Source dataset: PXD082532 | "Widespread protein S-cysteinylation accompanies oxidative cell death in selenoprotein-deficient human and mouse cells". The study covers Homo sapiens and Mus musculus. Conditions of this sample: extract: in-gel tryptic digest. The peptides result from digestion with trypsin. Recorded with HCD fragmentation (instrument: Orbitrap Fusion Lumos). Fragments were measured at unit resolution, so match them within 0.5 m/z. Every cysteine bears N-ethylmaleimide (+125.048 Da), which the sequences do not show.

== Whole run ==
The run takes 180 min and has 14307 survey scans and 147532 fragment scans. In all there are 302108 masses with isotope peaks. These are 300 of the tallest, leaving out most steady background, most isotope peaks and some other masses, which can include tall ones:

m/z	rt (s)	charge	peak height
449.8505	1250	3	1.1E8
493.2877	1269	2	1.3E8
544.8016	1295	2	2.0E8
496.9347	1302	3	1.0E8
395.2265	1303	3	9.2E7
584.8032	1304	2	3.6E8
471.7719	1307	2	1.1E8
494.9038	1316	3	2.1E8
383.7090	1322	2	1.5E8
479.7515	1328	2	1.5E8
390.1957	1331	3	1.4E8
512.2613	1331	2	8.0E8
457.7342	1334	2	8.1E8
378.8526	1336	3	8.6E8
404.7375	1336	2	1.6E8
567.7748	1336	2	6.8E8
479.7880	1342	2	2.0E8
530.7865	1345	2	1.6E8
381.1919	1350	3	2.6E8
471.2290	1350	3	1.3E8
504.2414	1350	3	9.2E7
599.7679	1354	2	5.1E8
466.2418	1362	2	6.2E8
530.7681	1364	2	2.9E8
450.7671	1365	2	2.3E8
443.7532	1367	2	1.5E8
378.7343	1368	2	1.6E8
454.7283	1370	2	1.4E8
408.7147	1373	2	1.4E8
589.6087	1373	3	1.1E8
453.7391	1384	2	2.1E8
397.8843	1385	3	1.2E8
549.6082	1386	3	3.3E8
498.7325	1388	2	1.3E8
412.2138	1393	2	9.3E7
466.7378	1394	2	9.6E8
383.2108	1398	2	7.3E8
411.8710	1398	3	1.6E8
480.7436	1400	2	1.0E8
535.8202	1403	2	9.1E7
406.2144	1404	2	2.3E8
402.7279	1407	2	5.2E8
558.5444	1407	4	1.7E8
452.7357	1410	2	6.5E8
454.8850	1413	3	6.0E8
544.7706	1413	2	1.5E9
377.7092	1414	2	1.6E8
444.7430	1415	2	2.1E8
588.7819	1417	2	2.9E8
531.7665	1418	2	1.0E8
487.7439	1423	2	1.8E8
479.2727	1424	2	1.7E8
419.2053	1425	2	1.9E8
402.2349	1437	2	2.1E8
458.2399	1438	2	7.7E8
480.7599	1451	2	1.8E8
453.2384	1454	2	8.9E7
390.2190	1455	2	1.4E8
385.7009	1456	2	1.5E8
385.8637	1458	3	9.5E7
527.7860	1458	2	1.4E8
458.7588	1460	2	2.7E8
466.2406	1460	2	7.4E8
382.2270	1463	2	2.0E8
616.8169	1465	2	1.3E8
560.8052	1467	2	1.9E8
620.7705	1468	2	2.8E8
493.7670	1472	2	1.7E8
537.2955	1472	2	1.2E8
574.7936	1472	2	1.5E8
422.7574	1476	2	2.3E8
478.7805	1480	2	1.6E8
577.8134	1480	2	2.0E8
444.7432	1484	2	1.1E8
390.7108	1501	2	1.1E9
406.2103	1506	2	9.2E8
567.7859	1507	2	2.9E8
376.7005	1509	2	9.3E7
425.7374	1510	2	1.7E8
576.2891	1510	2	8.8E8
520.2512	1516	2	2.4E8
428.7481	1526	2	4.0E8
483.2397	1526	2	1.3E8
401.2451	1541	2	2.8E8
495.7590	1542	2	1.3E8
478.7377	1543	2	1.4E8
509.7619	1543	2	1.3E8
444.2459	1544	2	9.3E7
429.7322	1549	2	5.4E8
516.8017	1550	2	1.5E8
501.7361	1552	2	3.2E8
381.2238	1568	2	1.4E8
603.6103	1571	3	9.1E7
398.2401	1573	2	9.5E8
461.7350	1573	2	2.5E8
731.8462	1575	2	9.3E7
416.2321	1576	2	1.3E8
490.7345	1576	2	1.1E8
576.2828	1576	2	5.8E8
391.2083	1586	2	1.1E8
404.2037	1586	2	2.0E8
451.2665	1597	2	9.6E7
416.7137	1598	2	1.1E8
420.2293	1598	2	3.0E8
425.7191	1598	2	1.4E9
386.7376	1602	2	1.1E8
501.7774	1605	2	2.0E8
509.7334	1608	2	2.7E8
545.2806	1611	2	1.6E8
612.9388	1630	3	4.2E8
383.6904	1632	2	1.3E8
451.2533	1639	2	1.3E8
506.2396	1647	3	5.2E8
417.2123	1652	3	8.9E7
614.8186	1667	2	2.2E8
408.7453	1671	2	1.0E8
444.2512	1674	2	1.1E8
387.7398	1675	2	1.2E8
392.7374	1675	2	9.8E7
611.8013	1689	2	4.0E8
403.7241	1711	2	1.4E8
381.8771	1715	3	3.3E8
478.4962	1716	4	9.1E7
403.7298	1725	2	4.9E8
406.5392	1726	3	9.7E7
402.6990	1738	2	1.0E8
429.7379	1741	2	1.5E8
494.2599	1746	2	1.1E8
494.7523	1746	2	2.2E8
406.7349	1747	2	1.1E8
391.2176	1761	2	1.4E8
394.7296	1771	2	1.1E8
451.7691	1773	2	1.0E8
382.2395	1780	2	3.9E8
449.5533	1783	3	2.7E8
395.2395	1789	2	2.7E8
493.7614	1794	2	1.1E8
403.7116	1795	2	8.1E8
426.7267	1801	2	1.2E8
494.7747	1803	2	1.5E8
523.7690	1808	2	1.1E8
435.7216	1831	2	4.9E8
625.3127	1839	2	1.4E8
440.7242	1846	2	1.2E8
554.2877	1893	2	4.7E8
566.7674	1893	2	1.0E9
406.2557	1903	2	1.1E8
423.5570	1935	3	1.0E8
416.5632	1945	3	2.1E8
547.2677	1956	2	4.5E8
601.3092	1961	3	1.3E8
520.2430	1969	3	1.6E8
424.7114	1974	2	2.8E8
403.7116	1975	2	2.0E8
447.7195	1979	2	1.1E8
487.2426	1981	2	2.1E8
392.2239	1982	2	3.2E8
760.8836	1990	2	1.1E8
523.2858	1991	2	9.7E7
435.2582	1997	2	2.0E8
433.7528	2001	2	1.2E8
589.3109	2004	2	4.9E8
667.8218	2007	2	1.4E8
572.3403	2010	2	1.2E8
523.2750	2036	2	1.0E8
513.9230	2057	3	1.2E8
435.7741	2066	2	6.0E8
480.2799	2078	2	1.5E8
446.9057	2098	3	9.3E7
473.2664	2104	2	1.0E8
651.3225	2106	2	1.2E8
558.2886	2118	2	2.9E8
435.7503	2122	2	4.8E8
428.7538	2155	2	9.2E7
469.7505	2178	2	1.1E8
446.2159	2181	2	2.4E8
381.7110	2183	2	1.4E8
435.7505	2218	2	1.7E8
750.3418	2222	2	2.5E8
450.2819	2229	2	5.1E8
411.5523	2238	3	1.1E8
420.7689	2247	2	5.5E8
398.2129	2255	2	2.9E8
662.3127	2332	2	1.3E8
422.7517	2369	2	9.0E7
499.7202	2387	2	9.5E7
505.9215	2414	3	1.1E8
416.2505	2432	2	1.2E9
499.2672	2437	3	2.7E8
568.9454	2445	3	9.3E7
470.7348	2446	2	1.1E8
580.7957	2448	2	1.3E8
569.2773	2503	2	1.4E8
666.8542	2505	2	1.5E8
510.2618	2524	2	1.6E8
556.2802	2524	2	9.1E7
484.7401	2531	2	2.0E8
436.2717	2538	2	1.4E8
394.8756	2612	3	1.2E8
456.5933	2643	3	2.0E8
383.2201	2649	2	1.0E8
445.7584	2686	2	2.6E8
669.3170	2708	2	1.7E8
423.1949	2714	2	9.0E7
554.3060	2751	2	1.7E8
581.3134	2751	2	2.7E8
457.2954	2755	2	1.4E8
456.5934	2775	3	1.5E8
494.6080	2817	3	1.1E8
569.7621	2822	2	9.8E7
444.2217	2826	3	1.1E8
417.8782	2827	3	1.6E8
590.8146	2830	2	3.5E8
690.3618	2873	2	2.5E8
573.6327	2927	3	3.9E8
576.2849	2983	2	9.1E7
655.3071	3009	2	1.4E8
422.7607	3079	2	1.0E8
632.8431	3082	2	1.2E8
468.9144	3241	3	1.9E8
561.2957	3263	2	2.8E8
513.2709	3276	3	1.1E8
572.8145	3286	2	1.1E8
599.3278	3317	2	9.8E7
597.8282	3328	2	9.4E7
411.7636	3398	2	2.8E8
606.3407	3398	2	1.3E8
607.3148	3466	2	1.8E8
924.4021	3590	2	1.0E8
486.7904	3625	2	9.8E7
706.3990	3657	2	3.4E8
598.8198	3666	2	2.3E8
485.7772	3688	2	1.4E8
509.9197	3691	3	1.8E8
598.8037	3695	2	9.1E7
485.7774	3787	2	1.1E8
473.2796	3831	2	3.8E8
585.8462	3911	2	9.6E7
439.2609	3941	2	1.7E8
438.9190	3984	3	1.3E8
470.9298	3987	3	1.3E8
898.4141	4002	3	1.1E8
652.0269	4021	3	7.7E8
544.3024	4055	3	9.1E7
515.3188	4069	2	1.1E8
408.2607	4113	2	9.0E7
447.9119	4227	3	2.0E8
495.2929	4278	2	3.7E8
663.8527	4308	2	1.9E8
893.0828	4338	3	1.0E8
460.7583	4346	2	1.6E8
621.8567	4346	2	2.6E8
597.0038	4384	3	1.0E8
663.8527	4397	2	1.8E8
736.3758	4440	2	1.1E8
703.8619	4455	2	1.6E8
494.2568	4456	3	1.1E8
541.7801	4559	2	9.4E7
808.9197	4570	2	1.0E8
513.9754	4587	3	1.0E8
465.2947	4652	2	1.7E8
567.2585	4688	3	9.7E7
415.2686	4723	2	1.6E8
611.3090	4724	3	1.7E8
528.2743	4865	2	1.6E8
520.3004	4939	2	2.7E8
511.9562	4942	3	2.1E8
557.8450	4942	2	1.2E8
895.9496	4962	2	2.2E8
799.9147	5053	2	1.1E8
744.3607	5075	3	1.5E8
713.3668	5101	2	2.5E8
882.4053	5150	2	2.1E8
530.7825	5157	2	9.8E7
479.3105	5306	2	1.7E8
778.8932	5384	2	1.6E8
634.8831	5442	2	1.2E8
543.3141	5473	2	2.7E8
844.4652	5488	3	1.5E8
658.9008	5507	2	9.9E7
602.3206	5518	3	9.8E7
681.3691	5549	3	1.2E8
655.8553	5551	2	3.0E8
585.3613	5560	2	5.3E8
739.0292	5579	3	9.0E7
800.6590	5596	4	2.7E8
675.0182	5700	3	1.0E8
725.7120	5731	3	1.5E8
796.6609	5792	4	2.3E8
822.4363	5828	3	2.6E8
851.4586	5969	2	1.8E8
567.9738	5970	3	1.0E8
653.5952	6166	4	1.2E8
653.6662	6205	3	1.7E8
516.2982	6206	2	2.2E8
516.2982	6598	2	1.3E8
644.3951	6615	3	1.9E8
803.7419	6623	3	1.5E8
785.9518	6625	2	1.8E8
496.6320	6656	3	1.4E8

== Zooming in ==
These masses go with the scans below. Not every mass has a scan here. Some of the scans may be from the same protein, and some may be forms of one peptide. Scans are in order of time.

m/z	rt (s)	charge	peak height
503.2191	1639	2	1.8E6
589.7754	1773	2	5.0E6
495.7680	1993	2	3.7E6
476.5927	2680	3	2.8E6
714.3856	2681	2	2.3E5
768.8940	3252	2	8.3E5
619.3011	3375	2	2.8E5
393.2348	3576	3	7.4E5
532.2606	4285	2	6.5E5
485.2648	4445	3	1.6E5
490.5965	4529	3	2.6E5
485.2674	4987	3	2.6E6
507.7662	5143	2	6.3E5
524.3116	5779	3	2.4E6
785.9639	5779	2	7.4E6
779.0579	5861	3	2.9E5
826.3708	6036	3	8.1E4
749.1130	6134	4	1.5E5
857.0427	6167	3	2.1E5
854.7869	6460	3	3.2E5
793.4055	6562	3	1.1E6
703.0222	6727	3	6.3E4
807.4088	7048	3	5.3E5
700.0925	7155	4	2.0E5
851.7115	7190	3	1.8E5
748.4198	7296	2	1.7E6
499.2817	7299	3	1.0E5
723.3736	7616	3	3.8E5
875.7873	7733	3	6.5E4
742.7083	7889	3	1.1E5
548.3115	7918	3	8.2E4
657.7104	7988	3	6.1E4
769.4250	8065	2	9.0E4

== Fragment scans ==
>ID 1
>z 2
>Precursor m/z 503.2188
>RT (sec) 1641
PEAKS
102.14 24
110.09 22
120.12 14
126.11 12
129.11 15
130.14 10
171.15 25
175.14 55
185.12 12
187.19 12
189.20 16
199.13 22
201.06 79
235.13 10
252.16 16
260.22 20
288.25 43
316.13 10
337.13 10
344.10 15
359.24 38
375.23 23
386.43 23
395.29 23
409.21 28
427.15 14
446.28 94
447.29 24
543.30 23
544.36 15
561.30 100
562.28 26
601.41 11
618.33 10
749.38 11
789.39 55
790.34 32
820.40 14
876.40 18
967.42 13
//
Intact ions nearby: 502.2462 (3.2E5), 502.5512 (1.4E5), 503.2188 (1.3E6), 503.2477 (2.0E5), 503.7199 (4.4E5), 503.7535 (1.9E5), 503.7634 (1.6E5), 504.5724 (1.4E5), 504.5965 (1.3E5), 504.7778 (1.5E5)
Best candidate: ESCDSALR
ID confidence: 99%
Fragment matches:
102.14,a1
175.14,y1
189.20,a2
199.13,b2-H2O
288.25,y2
359.24,y3
395.29,y6^2
427.15,b3-H2O
446.28,y4
447.29,y4+i
543.30,y5-H2O
561.30,y5
562.28,y5+i
789.39,y6
790.34,y6+i
876.40,y7

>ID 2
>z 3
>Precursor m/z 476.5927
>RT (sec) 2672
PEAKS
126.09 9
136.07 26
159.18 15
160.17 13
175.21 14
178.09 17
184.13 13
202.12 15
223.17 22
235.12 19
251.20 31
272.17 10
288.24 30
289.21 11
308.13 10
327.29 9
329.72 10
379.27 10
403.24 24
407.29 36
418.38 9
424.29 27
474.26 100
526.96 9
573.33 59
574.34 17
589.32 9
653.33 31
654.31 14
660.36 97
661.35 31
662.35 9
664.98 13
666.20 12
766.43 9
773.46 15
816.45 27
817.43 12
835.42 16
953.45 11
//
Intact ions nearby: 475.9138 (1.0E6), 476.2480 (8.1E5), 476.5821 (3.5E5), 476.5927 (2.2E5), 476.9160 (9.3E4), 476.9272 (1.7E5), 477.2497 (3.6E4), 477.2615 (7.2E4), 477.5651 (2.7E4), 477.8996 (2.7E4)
Best candidate: VYIVHGVQEDLR
ID confidence: 99%
Fragment matches:
136.07,Y immonium
175.21,y1
202.12,y3^2
235.12,a2
288.24,y2
403.24,y3
526.96,y9^2
660.36,y5
661.35,y5+i
664.98,y11^2
816.45,y7
817.43,y7+i
953.45,y8

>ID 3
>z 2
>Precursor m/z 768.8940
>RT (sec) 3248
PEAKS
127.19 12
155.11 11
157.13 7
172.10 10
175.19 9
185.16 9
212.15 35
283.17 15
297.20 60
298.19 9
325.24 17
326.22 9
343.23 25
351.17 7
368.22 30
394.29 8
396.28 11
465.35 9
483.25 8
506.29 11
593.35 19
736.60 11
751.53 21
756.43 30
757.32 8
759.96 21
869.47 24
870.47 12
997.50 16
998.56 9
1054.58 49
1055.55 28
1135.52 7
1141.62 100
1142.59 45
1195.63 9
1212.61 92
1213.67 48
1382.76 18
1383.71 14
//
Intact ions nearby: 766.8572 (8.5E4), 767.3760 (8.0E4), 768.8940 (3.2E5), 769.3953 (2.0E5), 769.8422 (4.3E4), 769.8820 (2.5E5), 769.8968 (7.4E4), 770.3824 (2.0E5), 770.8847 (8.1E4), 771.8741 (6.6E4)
Best candidate: GPGLASGQLYSYPAR
ID confidence: 99%
Fragment matches:
127.19,a2
155.11,b2
157.13,y1-H2O
175.19,y1
212.15,b3
297.20,a4
325.24,b4
343.23,y3
368.22,a5
396.28,b5
465.35,b6-H2O
483.25,b6
506.29,y4
593.35,y5
756.43,y6
757.32,y6+i
759.96,prec-H2O^2
869.47,y7
870.47,y7+i
997.50,y8
998.56,y8+i
1054.58,y9
1055.55,y9+i
1141.62,y10
1142.59,y10+i
1195.63,y11-NH3
1212.61,y11
1213.67,y11+i
1382.76,y13
1383.71,y13+i

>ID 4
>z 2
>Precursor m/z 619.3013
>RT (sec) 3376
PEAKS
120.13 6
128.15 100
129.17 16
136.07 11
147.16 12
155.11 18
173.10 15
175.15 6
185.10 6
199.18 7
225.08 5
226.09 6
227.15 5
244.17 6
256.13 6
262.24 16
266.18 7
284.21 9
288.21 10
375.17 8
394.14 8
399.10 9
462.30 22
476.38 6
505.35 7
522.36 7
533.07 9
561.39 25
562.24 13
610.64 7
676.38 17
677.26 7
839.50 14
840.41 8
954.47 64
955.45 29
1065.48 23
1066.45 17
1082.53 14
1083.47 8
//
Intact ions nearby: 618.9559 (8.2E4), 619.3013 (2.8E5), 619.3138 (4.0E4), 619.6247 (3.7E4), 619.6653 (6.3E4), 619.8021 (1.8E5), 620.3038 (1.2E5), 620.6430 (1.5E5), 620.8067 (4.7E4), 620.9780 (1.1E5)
Best candidate: [+42.0106]-IQDYDVSLDK
ID confidence: 90%
Fragment matches:
128.15,a1
136.07,Y immonium
147.16,y1
244.17,y2-H2O
256.13,a2
262.24,y2
266.18,b2-H2O
284.21,b2
375.17,y3
399.10,b3
462.30,y4
561.39,y5
562.24,b4
676.38,y6
839.50,y7
840.41,y7+i
954.47,y8
955.45,y8+i
1065.48,y9-NH3
1066.45,y9-NH3+i
1082.53,y9
1083.47,y9+i

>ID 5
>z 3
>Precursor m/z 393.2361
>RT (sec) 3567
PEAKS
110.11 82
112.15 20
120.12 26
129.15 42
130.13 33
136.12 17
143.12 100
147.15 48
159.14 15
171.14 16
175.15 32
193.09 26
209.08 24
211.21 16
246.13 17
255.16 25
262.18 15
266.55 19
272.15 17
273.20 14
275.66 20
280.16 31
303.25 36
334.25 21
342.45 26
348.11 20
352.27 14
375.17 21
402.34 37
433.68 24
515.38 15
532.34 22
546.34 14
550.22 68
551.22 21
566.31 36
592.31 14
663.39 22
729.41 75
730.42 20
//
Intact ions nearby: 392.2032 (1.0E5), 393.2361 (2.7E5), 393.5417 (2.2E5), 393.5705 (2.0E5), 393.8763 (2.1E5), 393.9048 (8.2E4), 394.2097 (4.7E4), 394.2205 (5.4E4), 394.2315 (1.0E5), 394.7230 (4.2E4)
Best candidate: [+26.0157]-LGHTDILVGVK
ID confidence: 90%
Fragment matches:
110.11,H immonium
112.15,a1
129.15,y1-H2O
147.15,y1
246.13,y2
275.66,b5^2
303.25,y3
334.25,b3
402.34,y4
515.38,y5
550.22,b5
551.22,b5+i
663.39,b6

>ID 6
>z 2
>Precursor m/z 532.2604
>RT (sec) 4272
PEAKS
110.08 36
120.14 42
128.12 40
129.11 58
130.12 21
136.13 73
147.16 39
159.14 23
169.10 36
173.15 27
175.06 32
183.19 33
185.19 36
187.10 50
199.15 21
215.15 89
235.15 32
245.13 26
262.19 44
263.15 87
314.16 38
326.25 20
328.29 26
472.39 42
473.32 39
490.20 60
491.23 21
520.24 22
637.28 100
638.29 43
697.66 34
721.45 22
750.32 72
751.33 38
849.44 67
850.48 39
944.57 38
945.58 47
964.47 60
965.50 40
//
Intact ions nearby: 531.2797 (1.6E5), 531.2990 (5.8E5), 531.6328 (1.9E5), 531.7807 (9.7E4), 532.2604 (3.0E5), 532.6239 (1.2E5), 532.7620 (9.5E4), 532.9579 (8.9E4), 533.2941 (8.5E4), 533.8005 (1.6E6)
Best candidate: VDVIFCDK
ID confidence: 99%
Fragment matches:
120.14,F immonium
129.11,y1-H2O
147.16,y1
187.10,a2
215.15,b2
245.13,y2-NH3
262.19,y2
314.16,b3
490.20,y3
491.23,y3+i
637.28,y4
638.29,y4+i
750.32,y5
751.33,y5+i
849.44,y6
850.48,y6+i
964.47,y7
965.50,y7+i

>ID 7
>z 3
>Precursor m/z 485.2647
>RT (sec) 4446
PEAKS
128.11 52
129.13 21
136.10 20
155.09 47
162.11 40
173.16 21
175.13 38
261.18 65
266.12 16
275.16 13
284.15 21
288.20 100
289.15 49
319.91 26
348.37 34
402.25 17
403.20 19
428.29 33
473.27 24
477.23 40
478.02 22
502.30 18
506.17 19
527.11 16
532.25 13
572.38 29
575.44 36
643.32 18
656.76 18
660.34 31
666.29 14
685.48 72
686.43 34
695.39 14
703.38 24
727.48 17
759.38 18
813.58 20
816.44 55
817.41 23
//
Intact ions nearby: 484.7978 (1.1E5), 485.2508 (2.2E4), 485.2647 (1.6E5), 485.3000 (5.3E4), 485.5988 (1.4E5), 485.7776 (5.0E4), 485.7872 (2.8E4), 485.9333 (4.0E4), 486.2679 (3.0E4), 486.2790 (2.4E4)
Against scan 2, the neutral mass is about 26.02 Da heavier. Shared peaks include scan 2's y1, y2, y3, y5, y7 and y9^2.
Best candidate: [+26.0157]-VYIVHGVQEDLR
ID confidence: 90%
Fragment matches:
136.10,Y immonium
175.13,y1
261.18,a2
288.20,y2
319.91,b5^2
348.37,b6^2
402.25,b3
403.20,y3
477.23,y8^2
527.11,y9^2
532.25,y4
643.32,y5-NH3
660.34,y5
695.39,b6
759.38,y6
816.44,y7
817.41,y7+i

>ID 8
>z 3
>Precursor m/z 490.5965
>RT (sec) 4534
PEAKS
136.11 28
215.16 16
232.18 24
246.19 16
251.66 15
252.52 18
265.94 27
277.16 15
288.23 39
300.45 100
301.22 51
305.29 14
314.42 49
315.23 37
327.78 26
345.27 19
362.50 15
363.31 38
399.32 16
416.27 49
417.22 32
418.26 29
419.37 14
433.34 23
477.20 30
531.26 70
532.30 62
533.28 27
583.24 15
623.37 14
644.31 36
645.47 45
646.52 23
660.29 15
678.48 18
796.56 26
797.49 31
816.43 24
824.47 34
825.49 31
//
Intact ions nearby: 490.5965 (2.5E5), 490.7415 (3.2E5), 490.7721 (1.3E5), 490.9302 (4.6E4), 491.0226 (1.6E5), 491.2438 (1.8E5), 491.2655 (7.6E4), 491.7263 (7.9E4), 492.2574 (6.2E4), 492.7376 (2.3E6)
Compared with scan 2, the neutral mass is about 42.01 Da heavier. Shared peaks include scan 2's y2, y5 and y7.
Best candidate: [+42.0106]-VYIVHGVQEDLR
ID confidence: 80%
Fragment matches:
136.11,Y immonium
277.16,a2
288.23,y2
305.29,b2
327.78,b5^2
477.20,y8^2
660.29,y5
816.43,y7

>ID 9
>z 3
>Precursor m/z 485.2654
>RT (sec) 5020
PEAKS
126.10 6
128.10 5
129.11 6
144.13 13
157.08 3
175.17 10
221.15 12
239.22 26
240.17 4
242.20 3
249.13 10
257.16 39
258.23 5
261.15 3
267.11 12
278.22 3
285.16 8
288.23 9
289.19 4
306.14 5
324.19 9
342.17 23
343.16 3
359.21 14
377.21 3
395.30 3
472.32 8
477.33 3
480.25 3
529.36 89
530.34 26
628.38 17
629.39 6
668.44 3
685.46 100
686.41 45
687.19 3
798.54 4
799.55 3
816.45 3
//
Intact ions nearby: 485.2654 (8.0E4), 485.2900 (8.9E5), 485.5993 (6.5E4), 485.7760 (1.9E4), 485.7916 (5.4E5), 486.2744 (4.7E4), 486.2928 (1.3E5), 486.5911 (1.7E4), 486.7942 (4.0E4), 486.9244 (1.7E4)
The same precursor as scan 7, but 10 min later. Shared peaks include that scan's y1, y2, y7 and y8^2.
Best candidate: [+26.0157]-VYIVHGVQEDLR
ID confidence: 90%
Fragment matches:
126.10,b1
157.08,y1-H2O
175.17,y1
261.15,a2
267.11,y4^2
288.23,y2
477.33,y8^2
816.45,y7

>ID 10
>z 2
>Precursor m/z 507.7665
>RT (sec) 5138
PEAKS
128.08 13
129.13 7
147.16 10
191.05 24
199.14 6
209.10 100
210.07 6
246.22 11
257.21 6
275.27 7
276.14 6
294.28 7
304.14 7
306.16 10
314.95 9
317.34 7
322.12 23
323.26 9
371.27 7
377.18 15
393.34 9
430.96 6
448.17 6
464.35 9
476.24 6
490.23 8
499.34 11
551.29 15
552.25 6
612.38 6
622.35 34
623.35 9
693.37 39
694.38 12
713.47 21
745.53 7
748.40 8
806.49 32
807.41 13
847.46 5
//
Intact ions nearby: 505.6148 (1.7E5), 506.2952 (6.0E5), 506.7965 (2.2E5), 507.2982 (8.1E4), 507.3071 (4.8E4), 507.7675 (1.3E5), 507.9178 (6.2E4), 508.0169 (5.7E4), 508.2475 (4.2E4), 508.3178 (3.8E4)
Best candidate: EGIAASFAVK with a sodium ion in place of a proton (+21.982 Da) (unlocalised)
ID confidence: 90%
Fragment matches:
147.16,y1
191.05,b2-H2O
209.10,b2
246.22,y2
294.28,a3
304.14,b3-H2O
317.34,y3
322.12,b3
393.34,b4
464.35,y4 or b5
551.29,b6 or y5
622.35,y6
623.35,y6+i
693.37,y7
694.38,y7+i
806.49,y8
807.41,y8+i

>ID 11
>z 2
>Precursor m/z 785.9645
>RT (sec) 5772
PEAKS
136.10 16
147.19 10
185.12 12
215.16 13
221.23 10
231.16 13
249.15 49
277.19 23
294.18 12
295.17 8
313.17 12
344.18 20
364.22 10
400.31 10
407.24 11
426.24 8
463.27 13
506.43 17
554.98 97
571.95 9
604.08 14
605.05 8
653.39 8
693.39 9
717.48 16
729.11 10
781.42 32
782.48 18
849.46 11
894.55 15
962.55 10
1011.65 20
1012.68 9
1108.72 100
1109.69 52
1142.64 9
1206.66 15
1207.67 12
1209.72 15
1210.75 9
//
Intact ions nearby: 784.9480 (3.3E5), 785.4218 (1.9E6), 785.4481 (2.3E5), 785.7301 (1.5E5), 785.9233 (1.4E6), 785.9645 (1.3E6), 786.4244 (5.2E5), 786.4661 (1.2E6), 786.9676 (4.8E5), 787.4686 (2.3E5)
Best candidate: FTITPPTAQVVGVLK
ID confidence: 90%
Fragment matches:
147.19,y1
221.23,a2
231.16,b2-H2O
249.15,b2
344.18,b3-H2O
407.24,y8^2
463.27,b4
506.43,y10^2
554.98,y11^2
1011.65,y10
1012.68,y10+i
1108.72,y11
1109.69,y11+i
1209.72,y12
1210.75,y12+i

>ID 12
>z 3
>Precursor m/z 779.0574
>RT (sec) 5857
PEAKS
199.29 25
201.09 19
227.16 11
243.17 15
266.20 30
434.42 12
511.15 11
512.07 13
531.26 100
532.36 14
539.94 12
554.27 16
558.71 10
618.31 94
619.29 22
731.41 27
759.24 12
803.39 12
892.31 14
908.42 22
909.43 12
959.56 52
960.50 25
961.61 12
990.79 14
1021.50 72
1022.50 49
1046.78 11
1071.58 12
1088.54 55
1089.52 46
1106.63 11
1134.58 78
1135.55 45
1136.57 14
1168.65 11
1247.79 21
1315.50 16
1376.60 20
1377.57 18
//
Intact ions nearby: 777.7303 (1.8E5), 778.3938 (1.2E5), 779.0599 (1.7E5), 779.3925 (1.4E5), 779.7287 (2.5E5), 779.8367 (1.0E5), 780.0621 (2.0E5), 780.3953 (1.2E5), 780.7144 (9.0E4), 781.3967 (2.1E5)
Best candidate: IIGVHQEDELLECLSPATSR
ID confidence: 99%
Fragment matches:
227.16,b2
266.20,b3-H2O or y5^2
434.42,y4
511.15,b9^2
531.26,y5
532.36,y5+i
558.71,b10-H2O^2
618.31,y6
619.29,y6+i
731.41,y7
892.31,b8
908.42,y15^2
959.56,y8
960.50,y8+i
1021.50,b9
1022.50,b9+i
1088.54,y9
1089.52,y9+i
1134.58,b10
1135.55,b10+i
1247.79,b11
1376.60,b12
1377.57,b12+i

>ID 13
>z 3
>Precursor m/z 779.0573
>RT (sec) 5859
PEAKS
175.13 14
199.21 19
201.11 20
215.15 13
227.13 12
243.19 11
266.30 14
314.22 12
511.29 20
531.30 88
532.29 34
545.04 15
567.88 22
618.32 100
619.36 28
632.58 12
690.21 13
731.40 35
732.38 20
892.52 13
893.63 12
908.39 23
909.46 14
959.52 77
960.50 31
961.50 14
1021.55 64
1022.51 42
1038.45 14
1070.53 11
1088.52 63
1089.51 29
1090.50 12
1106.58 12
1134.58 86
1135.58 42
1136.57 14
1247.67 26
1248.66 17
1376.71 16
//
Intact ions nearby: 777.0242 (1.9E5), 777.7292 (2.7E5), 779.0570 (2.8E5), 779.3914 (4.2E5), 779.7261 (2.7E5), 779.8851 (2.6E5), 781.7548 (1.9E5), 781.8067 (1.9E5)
The same precursor as scan 12 and at about the same time. Recurring here: that scan's b11, b12, y5, y6, y7, y8, y9 and y15^2.
Best candidate: IIGVHQEDELLECLSPATSR
ID confidence: 99%
Fragment matches:
175.13,y1
199.21,a2
227.13,b2
266.30,y5^2 or b3-H2O
511.29,b9^2
531.30,y5
532.29,y5+i
545.04,y9^2
567.88,b10^2
618.32,y6
619.36,y6+i
731.40,y7
732.38,y7+i
892.52,b8
908.39,y15^2
959.52,y8
960.50,y8+i
1021.55,b9
1022.51,b9+i
1070.53,y9-H2O
1088.52,y9
1089.51,y9+i
1134.58,b10
1135.58,b10+i
1247.67,b11
1248.66,b11+i
1376.71,b12

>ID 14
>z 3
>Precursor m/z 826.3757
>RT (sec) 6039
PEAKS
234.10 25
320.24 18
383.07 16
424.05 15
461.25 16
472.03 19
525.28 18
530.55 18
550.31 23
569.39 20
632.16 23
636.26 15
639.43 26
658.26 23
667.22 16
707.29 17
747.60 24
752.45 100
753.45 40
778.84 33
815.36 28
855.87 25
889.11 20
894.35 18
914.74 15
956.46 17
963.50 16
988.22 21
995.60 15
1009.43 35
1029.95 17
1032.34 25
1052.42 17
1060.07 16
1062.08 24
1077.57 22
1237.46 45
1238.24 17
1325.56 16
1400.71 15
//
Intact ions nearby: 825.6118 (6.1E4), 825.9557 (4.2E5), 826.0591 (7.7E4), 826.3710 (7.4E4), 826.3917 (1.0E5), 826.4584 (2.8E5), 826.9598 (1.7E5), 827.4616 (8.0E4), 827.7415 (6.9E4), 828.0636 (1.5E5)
Best candidate: KGPDGLALPNNYCDFCLGDSK
ID confidence: 90%
Fragment matches:
234.10,y2
320.24,b7^2
550.31,b6-H2O
639.43,b7
752.45,b8
753.45,b8+i
894.35,y7
963.50,b10
1009.43,y8
1077.57,b11
1237.46,y9

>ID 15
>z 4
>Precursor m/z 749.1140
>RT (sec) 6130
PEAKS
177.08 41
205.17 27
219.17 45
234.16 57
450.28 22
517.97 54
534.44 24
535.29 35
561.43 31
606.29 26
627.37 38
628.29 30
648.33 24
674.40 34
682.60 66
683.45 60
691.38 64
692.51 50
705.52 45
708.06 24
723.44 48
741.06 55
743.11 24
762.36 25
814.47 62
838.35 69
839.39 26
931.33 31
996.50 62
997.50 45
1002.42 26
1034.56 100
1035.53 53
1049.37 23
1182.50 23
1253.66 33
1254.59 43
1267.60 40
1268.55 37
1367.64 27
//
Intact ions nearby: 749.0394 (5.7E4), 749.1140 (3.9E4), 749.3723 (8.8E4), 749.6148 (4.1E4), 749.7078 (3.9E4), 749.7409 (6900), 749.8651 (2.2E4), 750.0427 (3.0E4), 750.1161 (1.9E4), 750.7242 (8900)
Best candidate: GFIDDDKVTFEVFVQADAPHGVAWDSK
ID confidence: 99%
Fragment matches:
177.08,a2
205.17,b2
234.16,y2
450.28,y8^2
534.44,y10^2
535.29,y4
606.29,y5
627.37,y12^2
691.38,y13^2
705.52,y6
741.06,y14^2
762.36,y7
814.47,y15^2
996.50,y9
997.50,y9+i
1002.42,y18^2
1182.50,y11
1253.66,y12
1267.60,b11
1268.55,b11+i

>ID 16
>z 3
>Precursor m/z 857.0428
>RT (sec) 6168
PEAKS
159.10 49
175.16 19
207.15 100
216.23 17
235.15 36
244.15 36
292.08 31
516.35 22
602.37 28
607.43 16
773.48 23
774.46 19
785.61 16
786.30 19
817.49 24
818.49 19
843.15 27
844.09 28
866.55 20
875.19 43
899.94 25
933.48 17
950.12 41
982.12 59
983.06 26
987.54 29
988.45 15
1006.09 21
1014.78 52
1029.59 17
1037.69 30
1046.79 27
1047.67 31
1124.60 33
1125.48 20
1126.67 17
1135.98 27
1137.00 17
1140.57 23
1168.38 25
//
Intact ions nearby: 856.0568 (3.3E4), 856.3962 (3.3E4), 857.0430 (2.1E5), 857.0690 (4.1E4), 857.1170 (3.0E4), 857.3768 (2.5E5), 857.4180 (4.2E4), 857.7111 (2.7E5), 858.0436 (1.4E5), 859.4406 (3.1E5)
Best candidate: SFGWETLDSFM[+15.9949]QHDVQELCR
ID confidence: 99%
Fragment matches:
159.10,W immonium
175.16,y1
207.15,a2
235.15,b2
292.08,b3
516.35,y3
607.43,b5
773.48,y5
817.49,y12^2
875.19,y13^2
982.12,y15^2
987.54,y7
988.45,y7+i
1037.69,y16-H2O^2
1046.79,y16^2
1124.60,y8
1125.48,y8+i
1168.38,y18^2

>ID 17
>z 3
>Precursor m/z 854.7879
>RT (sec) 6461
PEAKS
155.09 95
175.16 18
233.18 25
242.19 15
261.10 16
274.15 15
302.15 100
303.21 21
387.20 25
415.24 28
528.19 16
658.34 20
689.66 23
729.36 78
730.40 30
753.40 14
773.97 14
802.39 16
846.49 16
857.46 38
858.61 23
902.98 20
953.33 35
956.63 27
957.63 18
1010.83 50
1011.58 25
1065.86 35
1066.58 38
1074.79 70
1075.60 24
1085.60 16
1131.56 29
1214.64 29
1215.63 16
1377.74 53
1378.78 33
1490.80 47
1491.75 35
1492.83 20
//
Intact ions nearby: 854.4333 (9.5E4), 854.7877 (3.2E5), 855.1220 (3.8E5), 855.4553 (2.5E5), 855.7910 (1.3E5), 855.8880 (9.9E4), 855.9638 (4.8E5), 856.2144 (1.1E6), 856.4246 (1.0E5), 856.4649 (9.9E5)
Best candidate: [+26.0157]-AGFIQDTSLILYEEVKPNLTER
ID confidence: 85%
Fragment matches:
155.09,b2
175.16,y1
274.15,a3
302.15,b3
387.20,y3-H2O
415.24,b4
658.34,b6
689.66,y11^2
729.36,y6
730.40,y6+i
802.39,y13^2
846.49,b8
857.46,y7
858.61,y7+i
902.98,y15^2
953.33,y16^2
956.63,y8
957.63,y8+i
1010.83,y17^2
1074.79,y18^2
1085.60,y9
1131.56,y19^2
1214.64,y10
1215.63,y10+i
1377.74,y11
1378.78,y11+i
1490.80,y12
1491.75,y12+i

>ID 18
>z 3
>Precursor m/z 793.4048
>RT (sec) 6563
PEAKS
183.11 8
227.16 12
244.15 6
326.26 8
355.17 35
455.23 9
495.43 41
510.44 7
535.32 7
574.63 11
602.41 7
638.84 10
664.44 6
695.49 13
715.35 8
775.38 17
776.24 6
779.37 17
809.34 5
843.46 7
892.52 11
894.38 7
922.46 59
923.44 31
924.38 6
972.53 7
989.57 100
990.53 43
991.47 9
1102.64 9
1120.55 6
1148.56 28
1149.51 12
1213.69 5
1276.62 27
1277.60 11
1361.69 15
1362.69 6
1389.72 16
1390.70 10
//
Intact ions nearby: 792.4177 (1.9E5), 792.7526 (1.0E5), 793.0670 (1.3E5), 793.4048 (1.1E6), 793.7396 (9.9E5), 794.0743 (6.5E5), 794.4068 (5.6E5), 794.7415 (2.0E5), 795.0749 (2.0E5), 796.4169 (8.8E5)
Best candidate: INDRFEFPEQLPLDEFLQK
ID confidence: 99%
Fragment matches:
326.26,b3-NH3
495.43,y8^2
510.44,b8^2
535.32,y4
574.63,b9^2
638.84,b10^2
664.44,y5
695.49,b11^2
775.38,b6
776.24,b6+i
779.37,y6
892.52,y7
894.38,a7
922.46,b7 or b15^2
972.53,y8-NH3
989.57,y8
990.53,y8+i
1102.64,y9
1120.55,a9
1148.56,b9
1149.51,b9+i
1213.69,y10-NH3
1276.62,b10
1277.60,b10+i
1361.69,a11
1389.72,b11
1390.70,b11+i

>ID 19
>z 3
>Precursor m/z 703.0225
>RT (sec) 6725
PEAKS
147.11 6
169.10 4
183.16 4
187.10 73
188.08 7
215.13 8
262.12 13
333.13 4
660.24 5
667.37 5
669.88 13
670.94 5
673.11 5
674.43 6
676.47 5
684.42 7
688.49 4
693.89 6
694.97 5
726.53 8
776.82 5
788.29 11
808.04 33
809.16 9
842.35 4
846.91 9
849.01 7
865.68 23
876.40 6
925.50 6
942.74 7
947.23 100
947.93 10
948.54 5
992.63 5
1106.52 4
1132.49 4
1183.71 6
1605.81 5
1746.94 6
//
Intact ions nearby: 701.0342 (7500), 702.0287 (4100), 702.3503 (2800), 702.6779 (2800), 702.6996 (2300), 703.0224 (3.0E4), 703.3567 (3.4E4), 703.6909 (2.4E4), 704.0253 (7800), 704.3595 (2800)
Best candidate: DVYDYLRPIALNLCADK
ID confidence: 99%
Fragment matches:
147.11,y1
187.10,a2
215.13,b2
262.12,y2
333.13,y3
660.24,b11^2
669.88,y11^2
674.43,y5
726.53,y12^2
788.29,y6
808.04,y13^2
865.68,y14^2
925.50,b7
947.23,y15^2

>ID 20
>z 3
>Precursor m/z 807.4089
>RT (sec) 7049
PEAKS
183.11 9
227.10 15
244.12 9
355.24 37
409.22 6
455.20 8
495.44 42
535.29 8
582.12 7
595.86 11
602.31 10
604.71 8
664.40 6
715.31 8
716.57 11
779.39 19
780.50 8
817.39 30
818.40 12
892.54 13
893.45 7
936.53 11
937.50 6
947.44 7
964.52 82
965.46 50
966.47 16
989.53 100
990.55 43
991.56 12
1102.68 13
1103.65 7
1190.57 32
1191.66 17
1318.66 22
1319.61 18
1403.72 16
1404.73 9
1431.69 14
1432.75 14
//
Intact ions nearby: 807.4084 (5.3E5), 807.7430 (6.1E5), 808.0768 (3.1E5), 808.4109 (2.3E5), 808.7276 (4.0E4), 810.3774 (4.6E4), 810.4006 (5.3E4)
Relative to scan 18, the neutral mass is about 42.01 Da heavier. The peaks in common include that scan's y4, y5, y6, y7, y8, y8^2 and y9. Shifted by that mass, divided by the ion's charge: that scan's b6 to 817.39, b9 to 1190.57, b9^2 to 595.86, b10 to 1318.66, b11 to 1431.69.
Best candidate: [+42.0106]-INDRFEFPEQLPLDEFLQK
ID confidence: 75%
Fragment matches:
409.22,b6^2
495.44,y8^2
535.29,y4
595.86,b9^2
664.40,y5
716.57,b11^2
779.39,y6
780.50,y6+i
817.39,b6
818.40,b6+i
892.54,y7
893.45,y7+i
936.53,a7
947.44,b7-NH3
964.52,b7
965.46,b7+i
989.53,y8
990.55,y8+i
1102.68,y9
1103.65,y9+i
1190.57,b9
1191.66,b9+i
1318.66,b10
1319.61,b10+i
1403.72,a11
1431.69,b11
1432.75,b11+i

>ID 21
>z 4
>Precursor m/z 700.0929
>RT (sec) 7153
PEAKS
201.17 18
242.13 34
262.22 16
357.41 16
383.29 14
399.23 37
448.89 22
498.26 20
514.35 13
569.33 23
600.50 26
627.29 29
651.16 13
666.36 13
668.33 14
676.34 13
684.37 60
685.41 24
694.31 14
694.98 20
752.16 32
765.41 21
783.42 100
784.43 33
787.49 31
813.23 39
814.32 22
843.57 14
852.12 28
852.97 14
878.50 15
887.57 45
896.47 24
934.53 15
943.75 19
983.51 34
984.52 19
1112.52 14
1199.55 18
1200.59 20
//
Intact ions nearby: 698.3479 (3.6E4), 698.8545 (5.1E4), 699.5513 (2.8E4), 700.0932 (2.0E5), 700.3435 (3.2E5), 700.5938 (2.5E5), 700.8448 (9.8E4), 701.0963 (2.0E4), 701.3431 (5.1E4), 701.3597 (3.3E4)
Best candidate: DPTSLLGVLQAEADSTSEGLEDAVHSR
ID confidence: 99%
Fragment matches:
201.17,b4^2
262.22,y2
399.23,y3
448.89,b9^2
498.26,y4
514.35,b5
569.33,y5
600.50,y11^2
627.29,b6
666.36,b7-H2O or y6-H2O
684.37,y6 or b7
694.31,y13^2
752.16,y14^2
765.41,b8-H2O
783.42,b8
784.43,b8+i
787.49,y15^2
813.23,y7
814.32,y7+i
843.57,b17^2
852.12,y16^2
878.50,b9-H2O or y17-H2O^2
887.57,y17^2
896.47,b9
983.51,y9
984.52,y9+i
1112.52,y10
1199.55,y11

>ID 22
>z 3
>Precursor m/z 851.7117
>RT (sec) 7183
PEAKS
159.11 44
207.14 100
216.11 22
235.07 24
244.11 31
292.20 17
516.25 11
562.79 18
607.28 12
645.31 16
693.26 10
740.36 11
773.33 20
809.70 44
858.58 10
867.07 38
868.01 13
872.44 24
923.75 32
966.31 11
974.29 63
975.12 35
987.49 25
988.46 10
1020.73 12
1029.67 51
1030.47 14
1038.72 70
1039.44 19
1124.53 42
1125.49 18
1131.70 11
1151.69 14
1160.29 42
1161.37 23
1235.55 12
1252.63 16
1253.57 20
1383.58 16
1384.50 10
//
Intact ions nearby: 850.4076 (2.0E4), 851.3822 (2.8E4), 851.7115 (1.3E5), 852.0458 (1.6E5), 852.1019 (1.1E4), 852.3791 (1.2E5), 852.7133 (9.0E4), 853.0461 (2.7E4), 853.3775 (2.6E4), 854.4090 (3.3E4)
Relative to scan 16, this peptide measures about 15.99 Da lighter. Recurring here: scan 16's b2, b3, b5, y3, y5, y7 and y8. Shifted by that mass, divided by the ion's charge: scan 16's y12^2 to 809.70, y13^2 to 867.07, y15^2 to 974.29, y16^2 to 1038.72, y18^2 to 1160.29.
Best candidate: SFGWETLDSFMQHDVQELCR
ID confidence: 99%
Fragment matches:
159.11,W immonium
207.14,a2
235.07,b2
292.20,b3
516.25,y3
562.79,y8^2
607.28,b5
645.31,y4
773.33,y5
809.70,y12^2
867.07,y13^2
872.44,y6
923.75,y14^2
974.29,y15^2
987.49,y7
988.46,y7+i
1029.67,y16-H2O^2
1038.72,y16^2
1124.53,y8
1125.49,y8+i
1131.70,y17^2
1160.29,y18^2
1235.55,y9-NH3
1252.63,y9
1383.58,y10
1384.50,y10+i

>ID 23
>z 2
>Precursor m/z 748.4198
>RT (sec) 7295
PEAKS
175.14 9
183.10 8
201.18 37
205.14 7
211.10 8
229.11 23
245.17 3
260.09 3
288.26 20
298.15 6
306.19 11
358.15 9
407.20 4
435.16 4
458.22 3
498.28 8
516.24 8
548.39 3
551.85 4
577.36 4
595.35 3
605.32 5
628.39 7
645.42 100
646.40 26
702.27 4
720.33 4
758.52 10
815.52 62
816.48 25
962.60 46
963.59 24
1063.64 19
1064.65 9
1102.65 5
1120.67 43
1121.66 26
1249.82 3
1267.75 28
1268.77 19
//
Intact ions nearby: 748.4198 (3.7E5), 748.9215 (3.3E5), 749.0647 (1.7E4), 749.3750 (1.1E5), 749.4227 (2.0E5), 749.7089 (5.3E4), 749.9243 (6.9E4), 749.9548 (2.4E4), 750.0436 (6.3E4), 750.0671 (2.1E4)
Best candidate: EVFGTFGIPFLLR
ID confidence: 99%
Fragment matches:
175.14,y1
201.18,a2
211.10,b2-H2O
229.11,b2
288.26,y2
358.15,b3-H2O
516.24,b5-H2O
548.39,y4
551.85,y10-H2O^2
628.39,y5-NH3
645.42,y5
646.40,y5+i
720.33,b7-H2O
758.52,y6
815.52,y7
816.48,y7+i
962.60,y8
963.59,y8+i
1063.64,y9
1064.65,y9+i
1102.65,y10-H2O
1120.67,y10
1121.66,y10+i
1249.82,y11-H2O
1267.75,y11
1268.77,y11+i

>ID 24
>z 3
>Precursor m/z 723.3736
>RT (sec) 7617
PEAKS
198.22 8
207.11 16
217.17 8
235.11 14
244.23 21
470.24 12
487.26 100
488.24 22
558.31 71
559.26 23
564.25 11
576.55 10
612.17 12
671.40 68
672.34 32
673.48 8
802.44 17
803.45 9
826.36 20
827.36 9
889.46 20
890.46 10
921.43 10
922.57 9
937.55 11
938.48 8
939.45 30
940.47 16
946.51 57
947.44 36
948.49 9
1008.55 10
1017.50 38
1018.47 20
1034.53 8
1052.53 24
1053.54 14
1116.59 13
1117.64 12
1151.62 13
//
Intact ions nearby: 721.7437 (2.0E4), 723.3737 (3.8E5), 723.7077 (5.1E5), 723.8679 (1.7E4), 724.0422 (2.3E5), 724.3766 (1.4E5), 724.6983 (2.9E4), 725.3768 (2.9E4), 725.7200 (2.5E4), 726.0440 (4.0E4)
Best candidate: YADTLFDILVAGSMLAPGGTR
ID confidence: 99%
Fragment matches:
207.11,a2
217.17,b2-H2O
235.11,b2
244.23,y5^2
470.24,y5-NH3 or b8^2
487.26,y5
488.24,y5+i
558.31,y6
559.26,y6+i
564.25,b5
576.55,b10^2
612.17,b11^2
671.40,y7
672.34,y7+i
802.44,y8
803.45,y8+i
826.36,b7
827.36,b7+i
889.46,y9
890.46,y9+i
921.43,b8-H2O
939.45,b8
940.47,b8+i
946.51,y10
947.44,y10+i
1017.50,y11
1018.47,y11+i
1034.53,b9-H2O
1052.53,b9
1053.54,b9+i
1116.59,y12
1151.62,b10

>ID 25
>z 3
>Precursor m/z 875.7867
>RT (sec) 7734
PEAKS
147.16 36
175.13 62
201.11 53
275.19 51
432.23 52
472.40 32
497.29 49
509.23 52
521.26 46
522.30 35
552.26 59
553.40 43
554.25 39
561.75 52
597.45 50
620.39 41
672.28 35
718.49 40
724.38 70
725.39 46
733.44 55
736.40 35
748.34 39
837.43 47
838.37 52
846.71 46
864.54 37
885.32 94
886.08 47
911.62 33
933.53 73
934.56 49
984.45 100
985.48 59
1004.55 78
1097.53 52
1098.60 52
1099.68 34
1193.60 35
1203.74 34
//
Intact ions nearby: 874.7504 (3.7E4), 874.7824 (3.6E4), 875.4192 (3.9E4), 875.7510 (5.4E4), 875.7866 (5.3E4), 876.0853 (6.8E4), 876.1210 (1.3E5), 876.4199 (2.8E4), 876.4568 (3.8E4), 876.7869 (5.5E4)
Best candidate: HVVDATLQEEACSLASLLVSVTSK
ID confidence: 99%
Fragment matches:
147.16,y1
497.29,b9^2
521.26,y5
561.75,b10^2
597.45,b11^2
620.39,y6
733.44,y7
736.40,b7
864.54,b8
933.53,y9
934.56,y9+i
1004.55,y10
1193.60,b11

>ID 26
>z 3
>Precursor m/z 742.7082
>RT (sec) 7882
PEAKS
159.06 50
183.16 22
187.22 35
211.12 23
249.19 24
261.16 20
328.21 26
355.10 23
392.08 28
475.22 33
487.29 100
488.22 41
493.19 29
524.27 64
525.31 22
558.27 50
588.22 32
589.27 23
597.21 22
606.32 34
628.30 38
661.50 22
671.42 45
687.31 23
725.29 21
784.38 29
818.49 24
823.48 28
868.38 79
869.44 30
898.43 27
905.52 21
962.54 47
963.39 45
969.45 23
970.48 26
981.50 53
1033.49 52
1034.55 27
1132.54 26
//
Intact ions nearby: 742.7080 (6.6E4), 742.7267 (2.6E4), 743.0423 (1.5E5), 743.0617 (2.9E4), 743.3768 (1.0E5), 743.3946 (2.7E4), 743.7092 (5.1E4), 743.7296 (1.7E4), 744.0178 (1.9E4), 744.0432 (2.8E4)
Relative to scan 24, the neutral mass is about 58.00 Da heavier. Shared peaks include scan 24's y5, y6 and y7.
Best candidate: [+42.0106]-YADTLFDILVAGSM[+15.9949]LAPGGTR
ID confidence: 55%
Fragment matches:
249.19,a2
392.08,b3
475.22,b4-H2O
487.29,y5
488.22,y5+i
493.19,b4
558.27,y6
588.22,b10-H2O^2 or b5-H2O
597.21,b10^2
606.32,b5
661.50,b12^2
671.42,y7
818.49,y8
868.38,b7
869.44,b7+i
905.52,y9
962.54,y10
981.50,b8
1033.49,y11
1034.55,y11+i
1132.54,y12

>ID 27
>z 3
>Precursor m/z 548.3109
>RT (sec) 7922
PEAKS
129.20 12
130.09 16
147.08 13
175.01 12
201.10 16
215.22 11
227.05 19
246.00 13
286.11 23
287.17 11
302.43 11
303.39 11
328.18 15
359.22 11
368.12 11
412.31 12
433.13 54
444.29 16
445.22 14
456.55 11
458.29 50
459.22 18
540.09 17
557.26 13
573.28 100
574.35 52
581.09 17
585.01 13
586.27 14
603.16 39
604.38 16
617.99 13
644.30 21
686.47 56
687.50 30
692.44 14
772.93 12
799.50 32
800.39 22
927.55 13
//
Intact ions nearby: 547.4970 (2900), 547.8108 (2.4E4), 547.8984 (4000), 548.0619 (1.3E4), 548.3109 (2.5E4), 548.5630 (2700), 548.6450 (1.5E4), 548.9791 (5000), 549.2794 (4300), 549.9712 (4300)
Best candidate: [+42.0106]-NEFIGLQLLDVLAR
ID confidence: 85%
Fragment matches:
175.01,y1
246.00,y2
286.11,b2
359.22,y3
433.13,b3
458.29,y4
459.22,y4+i
573.28,y5
586.27,b5-NH3
603.16,b5
686.47,y6
687.50,y6+i
799.50,y7
927.55,y8

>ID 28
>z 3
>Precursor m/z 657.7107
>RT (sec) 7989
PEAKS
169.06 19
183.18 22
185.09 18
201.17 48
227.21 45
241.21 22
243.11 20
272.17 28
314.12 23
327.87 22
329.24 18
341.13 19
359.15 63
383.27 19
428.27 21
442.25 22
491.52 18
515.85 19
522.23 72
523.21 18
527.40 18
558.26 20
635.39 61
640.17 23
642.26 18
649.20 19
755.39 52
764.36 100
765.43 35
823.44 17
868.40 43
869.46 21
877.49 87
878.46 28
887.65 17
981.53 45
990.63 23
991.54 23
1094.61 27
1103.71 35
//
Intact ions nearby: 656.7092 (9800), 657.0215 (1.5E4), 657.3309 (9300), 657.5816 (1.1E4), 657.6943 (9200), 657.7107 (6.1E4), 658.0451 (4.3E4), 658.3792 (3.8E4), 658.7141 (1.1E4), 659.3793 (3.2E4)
Best candidate: AELAEQLILLLELYSPR
ID confidence: 99%
Fragment matches:
201.17,b2
272.17,y2
314.12,b3
341.13,y3-H2O
359.15,y3
491.52,b9^2
522.23,y4
523.21,y4+i
635.39,y5
642.26,b6
755.39,b7
764.36,y6
765.43,y6+i
868.40,b8
869.46,b8+i
877.49,y7
878.46,y7+i
981.53,b9
990.63,y8
1094.61,b10
1103.71,y9

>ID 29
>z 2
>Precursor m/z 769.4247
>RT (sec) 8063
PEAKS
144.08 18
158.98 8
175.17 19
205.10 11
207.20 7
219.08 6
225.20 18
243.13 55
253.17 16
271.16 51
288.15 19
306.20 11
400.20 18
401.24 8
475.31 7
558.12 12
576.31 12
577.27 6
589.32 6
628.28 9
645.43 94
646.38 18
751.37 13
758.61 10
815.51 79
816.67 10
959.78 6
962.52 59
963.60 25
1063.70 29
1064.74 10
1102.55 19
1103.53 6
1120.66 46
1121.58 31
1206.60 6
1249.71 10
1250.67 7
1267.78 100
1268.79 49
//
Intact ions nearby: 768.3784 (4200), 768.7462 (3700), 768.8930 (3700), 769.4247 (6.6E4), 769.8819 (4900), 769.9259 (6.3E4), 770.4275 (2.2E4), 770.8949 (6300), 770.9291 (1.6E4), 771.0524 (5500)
Relative to scan 23, the neutral mass is about 42.01 Da heavier. The peaks in common include that scan's y2, y5, y6, y7, y8, y9, y10 and y11. Moved by the same mass: scan 23's b2 to 271.16.
Best candidate: [+42.0106]-EVFGTFGIPFLLR
ID confidence: 70%
Fragment matches:
144.08,a1
175.17,y1
243.13,a2
253.17,b2-H2O
271.16,b2
288.15,y2
400.20,b3-H2O
475.31,b4
576.31,b5
577.27,b5+i
645.43,y5
646.38,y5+i
758.61,y6
815.51,y7
816.67,y7+i
962.52,y8
963.60,y8+i
1063.70,y9
1064.74,y9+i
1120.66,y10
1121.58,y10+i
1249.71,y11-H2O
1267.78,y11
1268.79,y11+i

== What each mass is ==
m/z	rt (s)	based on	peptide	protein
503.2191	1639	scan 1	ESCDSALR	CAPZA1
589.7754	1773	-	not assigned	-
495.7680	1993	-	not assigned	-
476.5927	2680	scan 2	VYIVHGVQEDLR	EXOSC7
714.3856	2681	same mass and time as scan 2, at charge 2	VYIVHGVQEDLR	EXOSC7
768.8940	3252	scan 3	GPGLASGQLYSYPAR	DPF2
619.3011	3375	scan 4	[+42.0106]-IQDYDVSLDK	USP7
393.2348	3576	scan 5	[+26.0157]-LGHTDILVGVK	EXOSC7
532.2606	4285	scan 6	VDVIFCDK	USP7
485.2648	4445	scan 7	[+26.0157]-VYIVHGVQEDLR	EXOSC7
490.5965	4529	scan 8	[+42.0106]-VYIVHGVQEDLR (uncertain)	EXOSC7, if the peptide is right
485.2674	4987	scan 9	[+26.0157]-VYIVHGVQEDLR	EXOSC7
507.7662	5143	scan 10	EGIAASFAVK + a sodium ion in place of a proton (+21.982 Da) (site open)	BZW2
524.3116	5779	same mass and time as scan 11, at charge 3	FTITPPTAQVVGVLK	CAPZA1
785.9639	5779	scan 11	FTITPPTAQVVGVLK	CAPZA1
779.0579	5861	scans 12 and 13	IIGVHQEDELLECLSPATSR	USP7
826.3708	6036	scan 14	KGPDGLALPNNYCDFCLGDSK	DPF2
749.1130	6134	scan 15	GFIDDDKVTFEVFVQADAPHGVAWDSK	USP7
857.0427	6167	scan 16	SFGWETLDSFM[+15.9949]QHDVQELCR	USP7
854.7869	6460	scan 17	[+26.0157]-AGFIQDTSLILYEEVKPNLTER	USP7
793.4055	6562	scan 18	INDRFEFPEQLPLDEFLQK	USP7
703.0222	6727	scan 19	DVYDYLRPIALNLCADK	PPP4R1
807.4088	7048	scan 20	[+42.0106]-INDRFEFPEQLPLDEFLQK (uncertain)	USP7, if the peptide is right
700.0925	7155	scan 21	DPTSLLGVLQAEADSTSEGLEDAVHSR	INF2
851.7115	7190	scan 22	SFGWETLDSFMQHDVQELCR	USP7
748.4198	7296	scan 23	EVFGTFGIPFLLR	USP7
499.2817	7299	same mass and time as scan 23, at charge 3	EVFGTFGIPFLLR	USP7
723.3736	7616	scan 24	YADTLFDILVAGSMLAPGGTR	BZW2
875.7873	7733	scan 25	HVVDATLQEEACSLASLLVSVTSK	EXOSC7
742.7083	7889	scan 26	[+42.0106]-YADTLFDILVAGSM[+15.9949]LAPGGTR (uncertain)	BZW2, if the peptide is right
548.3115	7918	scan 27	[+42.0106]-NEFIGLQLLDVLAR	INF2
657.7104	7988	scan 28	AELAEQLILLLELYSPR	PPP4R1
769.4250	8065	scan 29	[+42.0106]-EVFGTFGIPFLLR (uncertain)	USP7, if the peptide is right

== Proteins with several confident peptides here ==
- Scans 1 and 11: 2 peptides of F-actin-capping protein subunit alpha-1 (CAPZA1, P52907, Homo sapiens). These scans cover residues 122-129 and 179-193 of its 286 residues.
- Scans 2, 5, 7, 9 and 25: 3 peptides of Exosome complex component RRP42 (EXOSC7, Q15024, Homo sapiens). These scans cover residues 12-23, 53-63 and 210-233 of its 291 residues. Scan 8 may belong here too.
- Scans 3 and 14: 2 peptides of Zinc finger protein ubi-d4 (DPF2, Q92785, Homo sapiens). These scans cover residues 63-77 and 261-281 of its 391 residues.
- Scans 4, 6, 12, 13, 15, 16, 17, 18, 22 and 23: 8 peptides of Ubiquitin carboxyl-terminal hydrolase 7 (USP7, Q93009, Homo sapiens). These scans cover residues 182-208, 282-301, 421-439, 724-755, 794-801, 949-968 and 998-1010 of its 1102 residues. Scans 20 and 29 may belong here too.
- Scans 10 and 24: 2 peptides of eIF5-mimic protein 1 (BZW2, Q9Y6E2, Homo sapiens). These scans cover residues 64-84 and 180-189 of its 419 residues. Scan 26 may belong here too.
- Scans 19 and 28: 2 peptides of Serine/threonine-protein phosphatase 4 regulatory subunit 1 (PPP4R1, Q8TF05, Homo sapiens). These scans cover residues 760-793 of its 950 residues.
- Scans 21 and 27: 2 peptides of Inverted formin-2 (INF2, Q27J81, Homo sapiens). These scans cover residues 219-232 and 1133-1159 of its 1249 residues.